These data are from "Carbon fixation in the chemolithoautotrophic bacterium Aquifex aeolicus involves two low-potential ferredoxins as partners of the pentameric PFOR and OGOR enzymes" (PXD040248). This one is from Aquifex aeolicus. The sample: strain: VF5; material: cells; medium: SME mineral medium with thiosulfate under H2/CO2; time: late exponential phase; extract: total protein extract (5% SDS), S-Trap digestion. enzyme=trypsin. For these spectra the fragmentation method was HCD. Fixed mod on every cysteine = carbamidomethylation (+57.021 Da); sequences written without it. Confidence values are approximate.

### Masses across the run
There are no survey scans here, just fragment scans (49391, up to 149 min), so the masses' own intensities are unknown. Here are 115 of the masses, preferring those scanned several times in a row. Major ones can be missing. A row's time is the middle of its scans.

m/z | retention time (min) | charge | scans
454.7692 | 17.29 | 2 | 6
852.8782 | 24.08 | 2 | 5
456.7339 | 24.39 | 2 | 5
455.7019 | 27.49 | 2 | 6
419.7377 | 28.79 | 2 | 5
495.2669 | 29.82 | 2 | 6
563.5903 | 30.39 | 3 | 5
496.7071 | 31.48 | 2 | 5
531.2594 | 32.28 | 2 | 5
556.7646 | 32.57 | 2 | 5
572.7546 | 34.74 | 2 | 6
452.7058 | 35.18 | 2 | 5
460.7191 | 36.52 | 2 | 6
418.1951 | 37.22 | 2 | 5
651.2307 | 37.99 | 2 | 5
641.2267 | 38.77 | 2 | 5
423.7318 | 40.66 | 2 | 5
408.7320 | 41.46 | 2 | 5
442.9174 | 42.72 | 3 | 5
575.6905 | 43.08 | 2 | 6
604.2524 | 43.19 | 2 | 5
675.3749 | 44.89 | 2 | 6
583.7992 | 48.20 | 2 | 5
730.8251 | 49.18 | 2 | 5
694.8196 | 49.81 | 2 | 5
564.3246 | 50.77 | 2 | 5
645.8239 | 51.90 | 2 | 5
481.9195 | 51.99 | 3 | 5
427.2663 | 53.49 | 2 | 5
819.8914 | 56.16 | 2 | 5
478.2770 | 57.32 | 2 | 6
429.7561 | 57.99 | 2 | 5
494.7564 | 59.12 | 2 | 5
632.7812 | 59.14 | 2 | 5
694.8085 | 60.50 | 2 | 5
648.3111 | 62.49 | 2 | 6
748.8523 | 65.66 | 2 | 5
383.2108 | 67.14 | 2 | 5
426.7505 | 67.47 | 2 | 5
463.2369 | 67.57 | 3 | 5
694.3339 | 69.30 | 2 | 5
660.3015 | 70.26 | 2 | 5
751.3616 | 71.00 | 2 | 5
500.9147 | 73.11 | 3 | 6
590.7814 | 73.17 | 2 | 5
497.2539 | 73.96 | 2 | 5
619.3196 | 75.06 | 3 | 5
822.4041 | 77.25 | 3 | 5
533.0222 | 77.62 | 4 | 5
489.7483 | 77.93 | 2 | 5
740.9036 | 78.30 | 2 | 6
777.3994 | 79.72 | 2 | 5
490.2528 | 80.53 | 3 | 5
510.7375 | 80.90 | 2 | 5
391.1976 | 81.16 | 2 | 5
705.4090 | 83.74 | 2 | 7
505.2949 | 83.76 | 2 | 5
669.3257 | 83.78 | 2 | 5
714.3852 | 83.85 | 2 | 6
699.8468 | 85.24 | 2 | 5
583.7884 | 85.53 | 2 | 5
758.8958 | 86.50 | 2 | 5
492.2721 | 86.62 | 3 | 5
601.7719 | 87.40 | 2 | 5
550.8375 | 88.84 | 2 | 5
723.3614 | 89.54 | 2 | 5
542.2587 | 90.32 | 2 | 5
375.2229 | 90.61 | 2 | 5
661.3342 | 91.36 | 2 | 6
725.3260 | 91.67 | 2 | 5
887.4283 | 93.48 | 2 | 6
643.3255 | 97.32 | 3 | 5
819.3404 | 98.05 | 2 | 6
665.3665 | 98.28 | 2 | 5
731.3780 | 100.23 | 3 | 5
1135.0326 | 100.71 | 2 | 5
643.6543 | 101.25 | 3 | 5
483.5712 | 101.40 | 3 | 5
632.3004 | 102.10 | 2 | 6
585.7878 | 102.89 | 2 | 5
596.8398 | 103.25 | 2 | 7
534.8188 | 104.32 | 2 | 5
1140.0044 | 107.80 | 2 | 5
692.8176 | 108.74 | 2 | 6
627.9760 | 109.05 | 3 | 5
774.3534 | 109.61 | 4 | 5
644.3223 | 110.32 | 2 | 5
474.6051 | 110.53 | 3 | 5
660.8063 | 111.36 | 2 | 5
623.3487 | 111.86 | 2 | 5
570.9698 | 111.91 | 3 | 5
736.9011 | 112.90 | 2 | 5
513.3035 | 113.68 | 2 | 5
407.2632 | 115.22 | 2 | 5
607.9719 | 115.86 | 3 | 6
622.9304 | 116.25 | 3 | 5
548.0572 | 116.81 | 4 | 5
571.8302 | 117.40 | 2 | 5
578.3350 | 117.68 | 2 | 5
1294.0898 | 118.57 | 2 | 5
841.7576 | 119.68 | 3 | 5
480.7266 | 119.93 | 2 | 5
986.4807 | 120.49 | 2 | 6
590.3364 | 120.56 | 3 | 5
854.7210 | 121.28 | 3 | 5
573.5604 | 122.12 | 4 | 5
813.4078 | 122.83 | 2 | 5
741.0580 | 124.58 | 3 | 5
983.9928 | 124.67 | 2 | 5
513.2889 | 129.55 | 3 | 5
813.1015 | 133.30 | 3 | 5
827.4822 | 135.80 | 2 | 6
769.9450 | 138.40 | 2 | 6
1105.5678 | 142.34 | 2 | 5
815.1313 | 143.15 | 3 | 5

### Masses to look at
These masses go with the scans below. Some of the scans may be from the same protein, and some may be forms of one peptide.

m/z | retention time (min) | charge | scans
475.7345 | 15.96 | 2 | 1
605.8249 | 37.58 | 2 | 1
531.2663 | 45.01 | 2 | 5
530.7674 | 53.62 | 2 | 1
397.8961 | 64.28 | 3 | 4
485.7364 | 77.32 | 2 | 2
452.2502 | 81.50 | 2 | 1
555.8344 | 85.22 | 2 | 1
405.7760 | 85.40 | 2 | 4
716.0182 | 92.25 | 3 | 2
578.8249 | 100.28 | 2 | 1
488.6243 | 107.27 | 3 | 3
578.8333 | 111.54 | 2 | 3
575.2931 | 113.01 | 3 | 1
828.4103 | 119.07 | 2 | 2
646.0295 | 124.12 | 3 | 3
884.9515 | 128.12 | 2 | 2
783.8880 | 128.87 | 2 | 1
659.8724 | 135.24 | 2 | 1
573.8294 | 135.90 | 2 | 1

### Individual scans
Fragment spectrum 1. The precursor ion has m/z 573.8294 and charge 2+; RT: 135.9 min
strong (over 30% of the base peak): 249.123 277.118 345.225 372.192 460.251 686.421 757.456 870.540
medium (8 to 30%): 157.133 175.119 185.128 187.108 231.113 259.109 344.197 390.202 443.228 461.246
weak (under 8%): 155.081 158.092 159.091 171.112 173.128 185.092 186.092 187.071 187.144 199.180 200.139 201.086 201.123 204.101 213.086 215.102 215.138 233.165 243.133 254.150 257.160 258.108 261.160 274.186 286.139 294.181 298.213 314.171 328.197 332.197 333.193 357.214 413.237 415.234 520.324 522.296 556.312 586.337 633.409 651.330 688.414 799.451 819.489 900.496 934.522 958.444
Annotation: 157.133 is int(LA-CO) | 158.092 is y1-NH3 | 171.112 is int(AV) | 175.119 is y1 | 185.128 is int(LA) | 187.071 is int(DA) | 233.165 is int(FL-CO) | 249.123 is a2 | 257.160 is y2-NH3 | 259.109 is b2-H2O | 261.160 is int(FL) | 274.186 is y2 | 277.118 is b2 | 286.139 is int(DAV) | 298.213 is int(LAL) | 328.197 is y3-NH3 | 332.197 is int(FLA) | 345.225 is y3 | 372.192 is b3-H2O | 390.202 is b3 | 413.237 is int(ALLD) | 443.228 is b4-H2O | 460.251 is y4 | 556.312 is b5-H2O | 686.421 is y6 | 757.456 is y7 | 870.540 is y8
Possible identities:
- EFLALLDAVR, probability 0.99
Source protein: Dihydropteroate synthase (folP, O67448)

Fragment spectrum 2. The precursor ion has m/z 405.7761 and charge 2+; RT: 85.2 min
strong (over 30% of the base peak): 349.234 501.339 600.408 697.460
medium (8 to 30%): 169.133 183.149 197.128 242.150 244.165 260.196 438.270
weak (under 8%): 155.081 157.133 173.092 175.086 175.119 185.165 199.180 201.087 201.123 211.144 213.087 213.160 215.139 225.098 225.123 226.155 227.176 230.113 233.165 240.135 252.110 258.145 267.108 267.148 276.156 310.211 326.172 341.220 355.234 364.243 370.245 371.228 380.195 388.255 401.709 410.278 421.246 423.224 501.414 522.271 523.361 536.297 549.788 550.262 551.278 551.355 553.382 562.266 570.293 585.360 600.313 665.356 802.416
Annotation: 169.133 is int(PV-CO) | 183.149 is a2 | 185.165 is int(VI-CO) | 197.128 is int(PV) | 211.144 is b2 | 213.160 is int(VI) | 242.150 is int(IQ) | 260.196 is y2 | 310.211 is b3 | 341.220 is int(VIQ) | 349.234 is y6++ | 355.234 is int(IQI) | 370.245 is y3-H2O | 371.228 is y3-NH3 | 388.255 is y3 | 438.270 is int(PVIQ) | 501.339 is y4 | 523.361 is a5 | 551.355 is b5 | 600.408 is y5 | 697.460 is y6
Possible identities:
- LPVIQIK, probability 0.98
Source protein: Probable septum site-determining protein MinC (minC, O67034)

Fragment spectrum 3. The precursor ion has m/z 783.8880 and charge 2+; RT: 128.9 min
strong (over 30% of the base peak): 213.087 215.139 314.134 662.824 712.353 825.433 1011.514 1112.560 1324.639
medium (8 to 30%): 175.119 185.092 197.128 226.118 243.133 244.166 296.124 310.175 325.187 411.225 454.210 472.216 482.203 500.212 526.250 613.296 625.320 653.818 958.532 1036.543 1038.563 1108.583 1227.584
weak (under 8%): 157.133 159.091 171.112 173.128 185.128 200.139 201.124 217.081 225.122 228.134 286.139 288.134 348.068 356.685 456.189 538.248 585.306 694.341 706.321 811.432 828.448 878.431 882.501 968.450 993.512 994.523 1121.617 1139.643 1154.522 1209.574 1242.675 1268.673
Annotation: 159.091 is immonium W | 173.128 is int(IS-CO) | 185.092 is int(PD-CO) | 201.124 is int(IS) | 213.087 is int(PD) | 215.139 is a2 | 217.081 is int(DT) | 225.122 is b2-H2O | 243.133 is b2 | 288.134 is int(TW) | 296.124 is int(PDT-H2O) | 310.175 is y2 | 314.134 is int(PDT) | 411.225 is y3 | 500.212 is int(PDTW) | 526.250 is y4 | 538.248 is b5-H2O | 613.296 is int(PDTWI) | 625.320 is y5 | 653.818 is y11-H2O++ | 662.824 is y11++ | 694.341 is y6-H2O | 712.353 is y6 | 825.433 is y7 | 993.512 is y8-H2O | 994.523 is y8-H2O iso1 | 1011.514 is y8 | 1112.560 is y9 | 1209.574 is y10-H2O | 1227.584 is y10 | 1324.639 is y11
Possible identities:
- ELPDTWISVDTYK, probability 0.99
Source protein: Dihydropteroate synthase (folP, O67448)

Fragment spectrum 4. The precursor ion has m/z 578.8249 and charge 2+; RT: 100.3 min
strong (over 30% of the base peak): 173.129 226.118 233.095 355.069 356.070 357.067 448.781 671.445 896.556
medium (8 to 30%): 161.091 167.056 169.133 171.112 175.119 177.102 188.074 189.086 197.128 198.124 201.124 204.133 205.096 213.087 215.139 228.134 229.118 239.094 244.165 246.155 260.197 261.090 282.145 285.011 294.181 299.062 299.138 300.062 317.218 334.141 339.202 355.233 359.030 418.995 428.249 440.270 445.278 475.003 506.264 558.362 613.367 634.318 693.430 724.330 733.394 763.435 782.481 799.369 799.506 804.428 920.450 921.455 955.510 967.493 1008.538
Annotation: 204.133 is y2 | 233.095 is a2 | 261.090 is b2 | 317.218 is y3 | 339.202 is int(PQL) | 355.233 is int(QLL) | 428.249 is y4-NH3 | 440.270 is y8-NH3++ | 445.278 is y4 | 448.781 is y8++ | 558.362 is y5 | 671.445 is y6 | 693.430 is int(PQLLQI) | 782.481 is y7-NH3 | 799.506 is y7 | 896.556 is y8
Possible identities:
- MEPQLLQIGK, probability 0.99
Source protein: Probable septum site-determining protein MinC (minC, O67034)

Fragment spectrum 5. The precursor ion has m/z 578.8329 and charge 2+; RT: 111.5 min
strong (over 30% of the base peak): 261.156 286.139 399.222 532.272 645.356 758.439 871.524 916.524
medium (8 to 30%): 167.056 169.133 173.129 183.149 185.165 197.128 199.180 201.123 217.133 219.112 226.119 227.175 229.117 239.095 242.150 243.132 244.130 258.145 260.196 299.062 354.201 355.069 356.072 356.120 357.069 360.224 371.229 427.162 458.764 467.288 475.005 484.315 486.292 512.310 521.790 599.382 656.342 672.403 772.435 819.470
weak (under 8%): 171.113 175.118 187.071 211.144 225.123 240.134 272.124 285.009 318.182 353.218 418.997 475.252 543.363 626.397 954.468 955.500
Annotation: 171.113 is int(LG) | 199.180 is int(IL-CO) | 201.123 is int(DI-CO) | 227.175 is int(IL) | 229.117 is int(DI) | 244.130 is y2-NH3 | 258.145 is a3 | 261.156 is y2 | 272.124 is int(GDV) | 286.139 is b3 | 360.224 is y3 | 371.229 is a4 | 399.222 is b4 | 475.252 is y4 | 484.315 is a5 | 512.310 is b5 | 532.272 is y5 | 645.356 is y6 | 758.439 is y7 | 871.524 is y8
Possible identities:
- GDILILGDVNK, probability 0.99
Source protein: Probable septum site-determining protein MinC (minC, O67034)

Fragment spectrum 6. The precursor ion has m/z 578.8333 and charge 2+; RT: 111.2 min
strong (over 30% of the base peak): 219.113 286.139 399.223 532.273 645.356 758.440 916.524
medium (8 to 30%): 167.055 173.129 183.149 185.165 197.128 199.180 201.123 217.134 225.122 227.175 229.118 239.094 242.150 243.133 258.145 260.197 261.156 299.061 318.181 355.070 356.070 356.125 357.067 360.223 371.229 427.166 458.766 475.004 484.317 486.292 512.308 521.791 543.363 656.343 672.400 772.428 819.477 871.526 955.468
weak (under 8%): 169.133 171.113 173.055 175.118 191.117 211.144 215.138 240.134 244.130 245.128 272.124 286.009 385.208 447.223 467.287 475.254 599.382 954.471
The same precursor as scan 5 and at about the same time. The peaks in common include that scan's b5, y2, y3, y4, y5, y6, y7 and y8.
Annotation: 171.113 is int(LG) | 173.055 is b2 | 199.180 is int(IL-CO) | 201.123 is int(DI-CO) | 227.175 is int(IL) | 229.118 is int(DI) | 244.130 is y2-NH3 | 258.145 is a3 | 261.156 is y2 | 272.124 is int(GDV) | 286.139 is b3 | 360.223 is y3 | 371.229 is a4 | 385.208 is int(LGDV) | 399.223 is b4 | 475.254 is y4 | 484.317 is a5 | 512.308 is b5 | 532.273 is y5 | 645.356 is y6 | 758.440 is y7 | 871.526 is y8
Possible identities:
- GDILILGDVNK, probability 0.99
Source protein: Probable septum site-determining protein MinC (minC, O67034)
Likely co-fragmented peptide: IQPFEGVVIR [z=2] - 175.118 is y1 | 242.150 is b2 | 543.363 is y5 | 672.400 is y6 | 819.477 is y7 | 916.524 is y8

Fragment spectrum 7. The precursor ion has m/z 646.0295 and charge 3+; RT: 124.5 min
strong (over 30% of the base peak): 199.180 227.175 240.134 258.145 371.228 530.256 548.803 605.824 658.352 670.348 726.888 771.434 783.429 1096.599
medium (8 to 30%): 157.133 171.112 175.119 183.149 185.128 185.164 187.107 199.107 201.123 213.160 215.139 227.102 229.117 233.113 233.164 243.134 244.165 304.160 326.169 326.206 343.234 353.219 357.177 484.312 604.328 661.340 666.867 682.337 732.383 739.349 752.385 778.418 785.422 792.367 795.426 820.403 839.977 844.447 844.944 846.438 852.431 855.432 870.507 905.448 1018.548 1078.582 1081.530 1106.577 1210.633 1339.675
Annotation: 175.119 is y1 | 185.164 is int(VL-CO) | 199.107 is int(PE-CO) | 199.180 is int(LI-CO) | 201.123 is int(SL) | 213.160 is int(VL) | 215.139 is int(LE-CO) | 227.102 is int(PE) | 227.175 is int(LI) | 229.117 is int(EV) | 240.134 is b3-H2O | 243.134 is int(LE) | 258.145 is b3 | 304.160 is y2 | 326.169 is int(PEV) | 343.234 is a4 | 353.219 is b4-H2O | 357.177 is int(LEN) | 371.228 is b4 | 484.312 is b5 | 530.256 is y4 | 548.803 is y9++ | 605.824 is y10++ | 658.352 is y5 | 661.340 is y11-H2O++ | 670.348 is y11++ | 726.888 is y12++ | 771.434 is y6 | 783.429 is y13++ | 839.977 is y14++ | 870.507 is y7 | 1078.582 is y9-H2O | 1096.599 is y9 | 1210.633 is y10 | 1339.675 is y11
Possible identities:
- GSLIILENPEVLKPEER, probability 0.99
Source protein: Probable septum site-determining protein MinC (minC, O67034)

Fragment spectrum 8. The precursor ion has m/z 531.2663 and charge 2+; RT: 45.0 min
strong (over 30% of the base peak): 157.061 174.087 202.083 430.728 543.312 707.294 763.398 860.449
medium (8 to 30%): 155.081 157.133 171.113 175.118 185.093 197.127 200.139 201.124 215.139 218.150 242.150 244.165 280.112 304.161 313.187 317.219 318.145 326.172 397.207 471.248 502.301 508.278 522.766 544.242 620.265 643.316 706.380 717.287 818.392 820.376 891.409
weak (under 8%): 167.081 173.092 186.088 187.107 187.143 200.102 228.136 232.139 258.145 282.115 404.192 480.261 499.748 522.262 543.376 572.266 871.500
Annotation: 155.081 is int(PG) | 167.081 is int(SP-H2O) | 171.113 is int(VA) | 174.087 is a2 | 185.093 is int(SP) | 200.139 is y2-H2O | 201.124 is y2-NH3 | 202.083 is b2 | 218.150 is y2 | 317.219 is y3 | 318.145 is int(PGY) | 326.172 is int(PEV) | 397.207 is int(PEVA) | 430.728 is y8++ | 522.262 is precursor-H2O++ | 522.766 is precursor-H2O++ iso1 | 543.312 is y5 | 544.242 is int(PGYPE) | 706.380 is y6 | 763.398 is y7 | 860.449 is y8
Possible identities:
- NSPGYPEVAK, probability 0.99
Source protein: Probable septum site-determining protein MinC (minC, O67034)

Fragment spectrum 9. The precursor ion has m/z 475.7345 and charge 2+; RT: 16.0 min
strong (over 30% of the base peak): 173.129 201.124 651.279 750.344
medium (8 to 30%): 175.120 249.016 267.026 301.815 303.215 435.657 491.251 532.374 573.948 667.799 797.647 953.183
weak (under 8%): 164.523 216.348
Annotation: 173.129 is a2 | 201.124 is b2 | 491.251 is y5 | 651.279 is y6 | 750.344 is y7
Possible identities:
- TVVCGSEAK, probability 0.90
Source protein: Dihydropteroate synthase (folP, O67448)

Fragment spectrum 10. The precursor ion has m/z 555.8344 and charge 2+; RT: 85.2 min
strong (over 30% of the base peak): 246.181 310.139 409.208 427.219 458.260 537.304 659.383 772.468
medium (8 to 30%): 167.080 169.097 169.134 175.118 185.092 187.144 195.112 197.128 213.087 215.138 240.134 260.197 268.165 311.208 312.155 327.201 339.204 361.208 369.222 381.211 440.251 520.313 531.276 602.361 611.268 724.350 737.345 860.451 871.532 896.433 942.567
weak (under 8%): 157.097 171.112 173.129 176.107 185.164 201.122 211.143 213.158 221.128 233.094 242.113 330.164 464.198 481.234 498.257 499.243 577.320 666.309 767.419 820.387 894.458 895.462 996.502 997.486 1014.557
Annotation: 169.097 is b2 | 175.118 is y1 | 240.134 is b3 | 268.165 is int(PAV) | 311.208 is a4 | 327.201 is int(VLGG) | 339.204 is b4 | 520.313 is y11++ | 602.361 is y6 | 659.383 is y7 | 772.468 is y8 | 871.532 is y9 | 942.567 is y10
Possible identities:
- APAVLGGASIVR, probability 0.99
Source protein: Dihydropteroate synthase (folP, O67448)

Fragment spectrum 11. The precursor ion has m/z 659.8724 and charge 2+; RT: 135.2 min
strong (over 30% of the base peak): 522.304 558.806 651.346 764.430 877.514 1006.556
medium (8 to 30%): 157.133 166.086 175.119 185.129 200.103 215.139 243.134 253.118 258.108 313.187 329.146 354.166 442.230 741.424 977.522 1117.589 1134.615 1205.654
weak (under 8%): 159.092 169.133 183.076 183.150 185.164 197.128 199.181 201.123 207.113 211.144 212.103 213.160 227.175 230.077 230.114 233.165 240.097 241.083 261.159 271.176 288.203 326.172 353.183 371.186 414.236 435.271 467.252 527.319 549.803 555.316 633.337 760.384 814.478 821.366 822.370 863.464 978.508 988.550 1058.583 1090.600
Annotation: 157.133 is a2 | 175.119 is y1 | 185.129 is b2 | 199.181 is int(IL-CO) | 200.103 is int(AQ) | 215.139 is int(EI-CO) | 227.175 is int(IL) | 230.114 is int(QE-CO) | 233.165 is int(FI-CO) | 240.097 is int(QE-H2O) | 243.134 is int(EI) | 258.108 is int(QE) | 261.159 is int(FI) | 271.176 is y2-NH3 | 288.203 is y2 | 313.187 is b3 | 329.146 is int(AQE) | 414.236 is a4 | 435.271 is y3 | 442.230 is b4 | 522.304 is y4 | 527.319 is a5 | 555.316 is b5 | 558.806 is y9-H2O++ | 633.337 is y5-H2O | 651.346 is y5 | 764.430 is y6 | 877.514 is y7 | 988.550 is y8-H2O | 1006.556 is y8 | 1117.589 is y9-NH3 | 1134.615 is y9 | 1205.654 is y10
Possible identities:
- LAQEILESFIR, probability 0.99
Source protein: Dihydropteroate synthase (folP, O67448)

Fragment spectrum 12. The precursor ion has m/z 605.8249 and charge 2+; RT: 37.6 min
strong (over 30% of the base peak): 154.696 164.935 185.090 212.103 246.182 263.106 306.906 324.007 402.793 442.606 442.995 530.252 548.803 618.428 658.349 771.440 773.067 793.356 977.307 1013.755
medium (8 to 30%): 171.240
Relative to scan 7, this peptide measures about 725.43 Da lighter. The peaks in common include scan 7's y4, y5, y6 and y9++.
Annotation: 212.103 is b2 | 530.252 is y4 | 548.803 is y9++ | 658.349 is y5 | 771.440 is y6
Possible identities:
- NPEVLKPEER, probability 0.99
Source protein: Probable septum site-determining protein MinC (minC, O67034)

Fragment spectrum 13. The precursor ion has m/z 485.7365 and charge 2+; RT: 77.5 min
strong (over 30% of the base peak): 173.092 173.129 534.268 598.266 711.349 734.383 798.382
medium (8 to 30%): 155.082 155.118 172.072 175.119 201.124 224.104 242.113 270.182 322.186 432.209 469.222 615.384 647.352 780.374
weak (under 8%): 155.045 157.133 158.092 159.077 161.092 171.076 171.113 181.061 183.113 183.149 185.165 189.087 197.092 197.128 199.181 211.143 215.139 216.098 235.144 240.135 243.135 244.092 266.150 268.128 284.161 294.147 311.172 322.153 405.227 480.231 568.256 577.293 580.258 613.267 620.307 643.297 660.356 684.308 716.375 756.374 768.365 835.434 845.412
Annotation: no assignments
Possible identities: not identified

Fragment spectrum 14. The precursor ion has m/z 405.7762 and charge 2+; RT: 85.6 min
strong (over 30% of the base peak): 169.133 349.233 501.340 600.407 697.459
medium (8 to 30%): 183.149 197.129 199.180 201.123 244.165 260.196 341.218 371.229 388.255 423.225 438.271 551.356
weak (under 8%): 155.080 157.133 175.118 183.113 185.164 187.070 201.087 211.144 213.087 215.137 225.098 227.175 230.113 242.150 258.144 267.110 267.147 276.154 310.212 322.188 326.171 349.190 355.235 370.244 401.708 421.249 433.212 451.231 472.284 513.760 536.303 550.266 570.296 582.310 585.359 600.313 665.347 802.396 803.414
The same precursor as scan 2 and at about the same time. The peaks in common include scan 2's b3, b5, y2, y3, y4, y5, y6 and y6++.
Annotation: 169.133 is int(PV-CO) | 183.149 is a2 | 197.129 is int(PV) | 211.144 is b2 | 242.150 is int(IQ) | 260.196 is y2 | 310.212 is b3 | 341.218 is int(VIQ) | 349.233 is y6++ | 355.235 is int(IQI) | 370.244 is y3-H2O | 371.229 is y3-NH3 | 388.255 is y3 | 438.271 is int(PVIQ) | 501.340 is y4 | 551.356 is b5 | 600.407 is y5 | 697.459 is y6
Possible identities:
- LPVIQIK, probability 0.98
Source protein: Probable septum site-determining protein MinC (minC, O67034)

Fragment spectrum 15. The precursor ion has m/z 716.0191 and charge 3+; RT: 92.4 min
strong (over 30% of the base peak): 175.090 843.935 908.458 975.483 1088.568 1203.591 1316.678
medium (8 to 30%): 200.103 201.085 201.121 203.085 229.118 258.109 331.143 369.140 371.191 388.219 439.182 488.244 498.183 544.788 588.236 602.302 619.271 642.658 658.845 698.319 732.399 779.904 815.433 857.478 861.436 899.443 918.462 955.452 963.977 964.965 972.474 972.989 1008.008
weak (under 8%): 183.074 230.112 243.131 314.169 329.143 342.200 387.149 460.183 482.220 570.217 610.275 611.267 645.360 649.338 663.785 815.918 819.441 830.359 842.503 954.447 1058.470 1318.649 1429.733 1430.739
Annotation: 175.090 is a2 | 183.074 is int(AE-H2O) | 200.103 is int(AQ) | 201.085 is int(AE) | 201.121 is int(ID-CO) | 203.085 is b2 | 229.118 is int(ID) | 230.112 is int(QE-CO) | 243.131 is int(EI) | 258.109 is int(QE) | 314.169 is int(AEI) | 329.143 is int(AQE) | 331.143 is b3 | 342.200 is int(IID) | 371.191 is y4-NH3 | 387.149 is int(EGAE) | 388.219 is y4 | 460.183 is b4 | 488.244 is y10++ | 544.788 is y11++ | 588.236 is b6 | 602.302 is y12++ | 645.360 is y6 | 658.845 is y13++ | 732.399 is y7 | 779.904 is y15++ | 815.433 is y16++ | 843.935 is y17++ | 861.436 is y8 | 899.443 is y18-H2O++ | 908.458 is y18++ | 918.462 is y9 | 963.977 is y19-NH3++ | 972.474 is y19++ | 975.483 is y10 | 1008.008 is y20++ | 1058.470 is b10 | 1088.568 is y11 | 1203.591 is y12 | 1316.678 is y13
Possible identities:
- MAQEGAEIIDIGGESTRPGSK, probability 0.99
Source protein: Dihydropteroate synthase (folP, O67448)

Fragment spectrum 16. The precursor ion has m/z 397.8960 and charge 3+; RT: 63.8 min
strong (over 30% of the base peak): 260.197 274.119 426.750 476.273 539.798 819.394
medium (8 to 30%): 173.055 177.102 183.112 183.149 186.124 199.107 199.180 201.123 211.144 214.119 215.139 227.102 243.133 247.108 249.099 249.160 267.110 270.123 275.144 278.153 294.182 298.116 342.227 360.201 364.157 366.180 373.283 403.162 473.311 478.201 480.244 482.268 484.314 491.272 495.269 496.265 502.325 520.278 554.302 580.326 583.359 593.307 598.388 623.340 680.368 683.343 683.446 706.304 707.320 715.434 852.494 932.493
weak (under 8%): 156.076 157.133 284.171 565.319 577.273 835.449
Annotation: 183.149 is a2 | 211.144 is b2 | 260.197 is y2 | 360.201 is y9+++ | 373.283 is y3 | 426.750 is y7++ | 478.201 is int(PEHN) | 482.268 is y8-H2O++ | 484.314 is y4-H2O | 491.272 is y8++ | 502.325 is y4 | 539.798 is y9++ | 577.273 is int(PEHNV) | 715.434 is y6 | 819.394 is b7 | 852.494 is y7
Possible identities:
- LPEHNVEILK, probability 0.99
Source protein: Dihydropteroate synthase (folP, O67448)

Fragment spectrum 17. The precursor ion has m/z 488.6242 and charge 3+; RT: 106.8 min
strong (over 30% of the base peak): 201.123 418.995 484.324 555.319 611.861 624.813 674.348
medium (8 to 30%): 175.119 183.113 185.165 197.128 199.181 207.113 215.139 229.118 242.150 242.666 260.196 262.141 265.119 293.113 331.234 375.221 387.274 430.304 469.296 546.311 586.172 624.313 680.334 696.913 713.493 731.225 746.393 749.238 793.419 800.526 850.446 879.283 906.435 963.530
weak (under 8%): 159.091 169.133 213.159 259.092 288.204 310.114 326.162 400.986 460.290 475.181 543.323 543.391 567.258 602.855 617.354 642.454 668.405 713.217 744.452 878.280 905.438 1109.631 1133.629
Annotation: 242.150 is b3 | 260.196 is y2 | 310.114 is int(GDH) | 331.234 is y3 | 430.304 is y4 | 460.290 is y9-H2O++ | 469.296 is y9++ | 543.391 is y5 | 546.311 is y11-H2O++ | 555.319 is y11++ | 602.855 is y12-H2O++ | 611.861 is y12++ | 642.454 is y6 | 668.405 is y13++ | 696.913 is y14++ | 713.493 is y7 | 800.526 is y8 | 1109.631 is y11 | 1133.629 is b12
Possible identities:
- AGLIGDHSAVIVALK, probability 0.99
Source protein: Probable septum site-determining protein MinC (minC, O67034)

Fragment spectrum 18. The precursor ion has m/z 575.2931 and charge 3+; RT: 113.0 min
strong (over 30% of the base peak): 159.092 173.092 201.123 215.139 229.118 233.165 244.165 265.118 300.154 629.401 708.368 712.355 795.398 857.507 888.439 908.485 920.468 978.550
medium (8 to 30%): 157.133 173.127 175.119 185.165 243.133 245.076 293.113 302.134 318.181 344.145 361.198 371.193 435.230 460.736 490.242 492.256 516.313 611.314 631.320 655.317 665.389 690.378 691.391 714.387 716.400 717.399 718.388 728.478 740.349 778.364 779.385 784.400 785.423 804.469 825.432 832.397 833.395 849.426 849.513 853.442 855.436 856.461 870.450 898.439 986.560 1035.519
Annotation: 159.092 is immonium W | 611.314 is b5 | 712.355 is b6 | 825.432 is y7 | 870.450 is a7 | 898.439 is b7
Possible identities:
- RELPDTWISVDTYK picked at isotope +1, probability 0.25
Source protein: Dihydropteroate synthase (folP, O67448), if the peptide is right

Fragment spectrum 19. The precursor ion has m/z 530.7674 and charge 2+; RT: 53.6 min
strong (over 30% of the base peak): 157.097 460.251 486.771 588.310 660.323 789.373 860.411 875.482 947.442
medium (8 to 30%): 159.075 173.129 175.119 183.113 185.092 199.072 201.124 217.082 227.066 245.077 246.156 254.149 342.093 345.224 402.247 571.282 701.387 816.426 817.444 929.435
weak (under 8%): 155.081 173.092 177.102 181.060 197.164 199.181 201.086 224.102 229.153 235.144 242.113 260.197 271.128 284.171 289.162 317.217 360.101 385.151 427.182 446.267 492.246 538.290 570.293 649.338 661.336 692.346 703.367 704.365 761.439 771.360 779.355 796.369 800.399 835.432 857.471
Annotation: 159.075 is int(SA) | 173.092 is int(AE-CO) | 173.129 is a2 | 175.119 is y1 | 183.113 is b2-H2O | 201.086 is int(AE) | 201.124 is b2 | 254.149 is b3-H2O | 289.162 is y2 | 402.247 is y3 | 771.360 is y6-H2O | 789.373 is y6 | 860.411 is y7 | 929.435 is y8-H2O | 947.442 is y8
Possible identities:
- ISAEEELNR, probability 0.99
Source protein: Dihydropteroate synthase (folP, O67448)

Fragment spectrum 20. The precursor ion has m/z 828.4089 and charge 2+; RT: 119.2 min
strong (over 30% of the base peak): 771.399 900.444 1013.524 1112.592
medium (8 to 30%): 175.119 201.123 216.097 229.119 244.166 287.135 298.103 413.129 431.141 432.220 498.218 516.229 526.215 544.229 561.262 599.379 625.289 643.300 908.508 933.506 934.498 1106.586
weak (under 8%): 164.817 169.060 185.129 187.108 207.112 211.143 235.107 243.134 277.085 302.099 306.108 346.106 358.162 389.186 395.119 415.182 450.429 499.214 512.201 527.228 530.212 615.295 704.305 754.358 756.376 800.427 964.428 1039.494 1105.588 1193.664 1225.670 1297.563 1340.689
Annotation: 169.060 is b2-H2O | 175.119 is y1 | 201.123 is int(DI-CO) | 211.143 is int(PI) | 229.119 is int(DI) | 243.134 is int(LE) | 287.135 is y2-NH3 | 298.103 is b3-H2O | 302.099 is int(GED) | 358.162 is int(EDI) | 413.129 is b4-H2O | 415.182 is int(GEDI) | 431.141 is b4 | 432.220 is y4 | 516.229 is a5 | 526.215 is b5-H2O | 544.229 is b5 | 561.262 is y5 | 615.295 is a6 | 625.289 is b6-H2O | 643.300 is b6 | 756.376 is b7 | 771.399 is y7 | 900.444 is y8 | 1013.524 is y9 | 1112.592 is y10 | 1225.670 is y11
Possible identities:
- EGEDIVLEPIEGAER, probability 0.99
Source protein: Probable septum site-determining protein MinC (minC, O67034)

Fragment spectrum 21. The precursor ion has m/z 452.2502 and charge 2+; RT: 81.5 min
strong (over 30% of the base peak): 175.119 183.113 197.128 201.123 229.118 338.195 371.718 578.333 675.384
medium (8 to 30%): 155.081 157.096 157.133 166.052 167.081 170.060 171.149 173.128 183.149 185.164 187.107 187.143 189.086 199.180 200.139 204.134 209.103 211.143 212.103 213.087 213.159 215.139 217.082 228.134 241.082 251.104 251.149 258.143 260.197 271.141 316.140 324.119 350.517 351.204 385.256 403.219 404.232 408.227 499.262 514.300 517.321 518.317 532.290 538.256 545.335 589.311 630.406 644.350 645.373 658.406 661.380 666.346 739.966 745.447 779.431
Annotation: 187.107 is y2-NH3 | 201.123 is a2 | 204.134 is y2 | 228.134 is int(GIG) | 229.118 is b2 | 338.195 is y7++ | 351.204 is y3 | 408.227 is y4 | 578.333 is y6 | 675.384 is y7
Possible identities:
- LDPGIGFGK, probability 0.98
Source protein: Dihydropteroate synthase (folP, O67448)

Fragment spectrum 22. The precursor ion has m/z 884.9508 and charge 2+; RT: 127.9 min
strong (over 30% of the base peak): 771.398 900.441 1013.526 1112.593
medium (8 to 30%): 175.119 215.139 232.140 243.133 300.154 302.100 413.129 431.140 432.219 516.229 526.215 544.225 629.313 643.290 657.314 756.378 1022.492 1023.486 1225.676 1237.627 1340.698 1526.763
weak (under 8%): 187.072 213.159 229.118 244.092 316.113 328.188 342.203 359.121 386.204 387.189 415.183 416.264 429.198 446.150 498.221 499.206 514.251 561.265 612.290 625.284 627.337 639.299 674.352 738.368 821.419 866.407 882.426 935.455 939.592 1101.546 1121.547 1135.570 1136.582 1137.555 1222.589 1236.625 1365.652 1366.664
Against scan 20, this peptide measures about 113.08 Da heavier. Shared peaks include scan 20's y1, y4, y5, y7, y8, y9, y10 and y11. Shifted by that mass: that scan's b4 to 544.225 (b5 here), b5 to 657.314 (b6 here), b6 to 756.378 (b7 here).
Annotation: 175.119 is y1 | 187.072 is int(EG) | 213.159 is int(IV) | 215.139 is a2 | 229.118 is int(DI) | 243.133 is b2 | 300.154 is b3 | 302.100 is int(GED) | 316.113 is int(EGE) | 328.188 is int(DIV) | 342.203 is int(VLE) | 415.183 is int(GEDI) | 429.198 is b4 | 431.140 is int(EGED) | 432.219 is y4 | 516.229 is a5 | 526.215 is b5-H2O | 544.225 is b5 | 561.265 is y5 | 629.313 is a6 | 639.299 is b6-H2O | 657.314 is b6 | 674.352 is y6 | 738.368 is b7-H2O | 756.378 is b7 | 771.398 is y7 | 882.426 is y8-H2O | 900.441 is y8 | 1013.526 is y9 | 1112.593 is y10 | 1225.676 is y11 | 1340.698 is y12 | 1526.763 is y14
Possible identities:
- IEGEDIVLEPIEGAER, probability 0.99
Source protein: Probable septum site-determining protein MinC (minC, O67034)

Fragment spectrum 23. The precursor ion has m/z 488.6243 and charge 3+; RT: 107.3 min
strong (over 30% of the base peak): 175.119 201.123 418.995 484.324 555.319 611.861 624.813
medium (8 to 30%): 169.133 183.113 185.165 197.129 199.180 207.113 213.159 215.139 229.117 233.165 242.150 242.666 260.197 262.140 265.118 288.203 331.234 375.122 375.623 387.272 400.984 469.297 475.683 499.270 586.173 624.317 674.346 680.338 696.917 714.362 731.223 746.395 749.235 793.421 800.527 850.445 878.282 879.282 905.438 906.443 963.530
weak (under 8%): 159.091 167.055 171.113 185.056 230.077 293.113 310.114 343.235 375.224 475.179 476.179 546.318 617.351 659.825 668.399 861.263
Same precursor as scan 17 and at about the same time. Recurring here: that scan's y2, y3, y8, y9++, y11++, y12++, y13++ and y14++.
Annotation: 242.150 is b3 | 260.197 is y2 | 331.234 is y3 | 469.297 is y9++ | 546.318 is y11-H2O++ | 555.319 is y11++ | 611.861 is y12++ | 668.399 is y13++ | 696.917 is y14++ | 800.527 is y8
Possible identities:
- AGLIGDHSAVIVALK, probability 0.99
Source protein: Probable septum site-determining protein MinC (minC, O67034)

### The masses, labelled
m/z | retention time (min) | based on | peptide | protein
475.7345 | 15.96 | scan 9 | TVVCGSEAK | folP
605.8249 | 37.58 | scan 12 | NPEVLKPEER | minC
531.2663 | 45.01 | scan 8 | NSPGYPEVAK | minC
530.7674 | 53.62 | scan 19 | ISAEEELNR | folP
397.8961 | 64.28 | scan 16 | LPEHNVEILK | folP
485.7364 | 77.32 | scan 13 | no label | -
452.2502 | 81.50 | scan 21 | LDPGIGFGK | folP
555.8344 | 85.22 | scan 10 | APAVLGGASIVR | folP
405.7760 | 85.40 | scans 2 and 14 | LPVIQIK | minC
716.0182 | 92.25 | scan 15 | MAQEGAEIIDIGGESTRPGSK | folP
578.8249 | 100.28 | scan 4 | MEPQLLQIGK | minC
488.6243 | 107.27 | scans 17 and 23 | AGLIGDHSAVIVALK | minC
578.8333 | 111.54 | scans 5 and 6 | GDILILGDVNK | minC
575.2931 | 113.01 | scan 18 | RELPDTWISVDTYK picked at isotope +1 (only a guess) | folP, if the peptide is right
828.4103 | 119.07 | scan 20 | EGEDIVLEPIEGAER | minC
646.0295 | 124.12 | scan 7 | GSLIILENPEVLKPEER | minC
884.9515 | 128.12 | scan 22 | IEGEDIVLEPIEGAER | minC
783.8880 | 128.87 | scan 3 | ELPDTWISVDTYK | folP
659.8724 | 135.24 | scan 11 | LAQEILESFIR | folP
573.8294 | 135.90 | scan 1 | EFLALLDAVR | folP

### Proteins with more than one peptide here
- Scans 1, 3, 9, 10, 11, 15, 16, 19 and 21: 9 peptides of Dihydropteroate synthase (folP, O67448). These scans cover residues 70-78, 95-105, 158-178, 180-188, 199-211, 299-317, 365-376 and 385-394 of its 399 residues. Scan 18 may belong here too.
- Scans 2, 4, 5, 6, 7, 8, 12, 14, 17, 20, 22 and 23: 9 peptides of Probable septum site-determining protein MinC (minC, O67034). These scans cover residues 9-15, 40-56, 103-113, 135-159 and 170-195 of its 201 residues.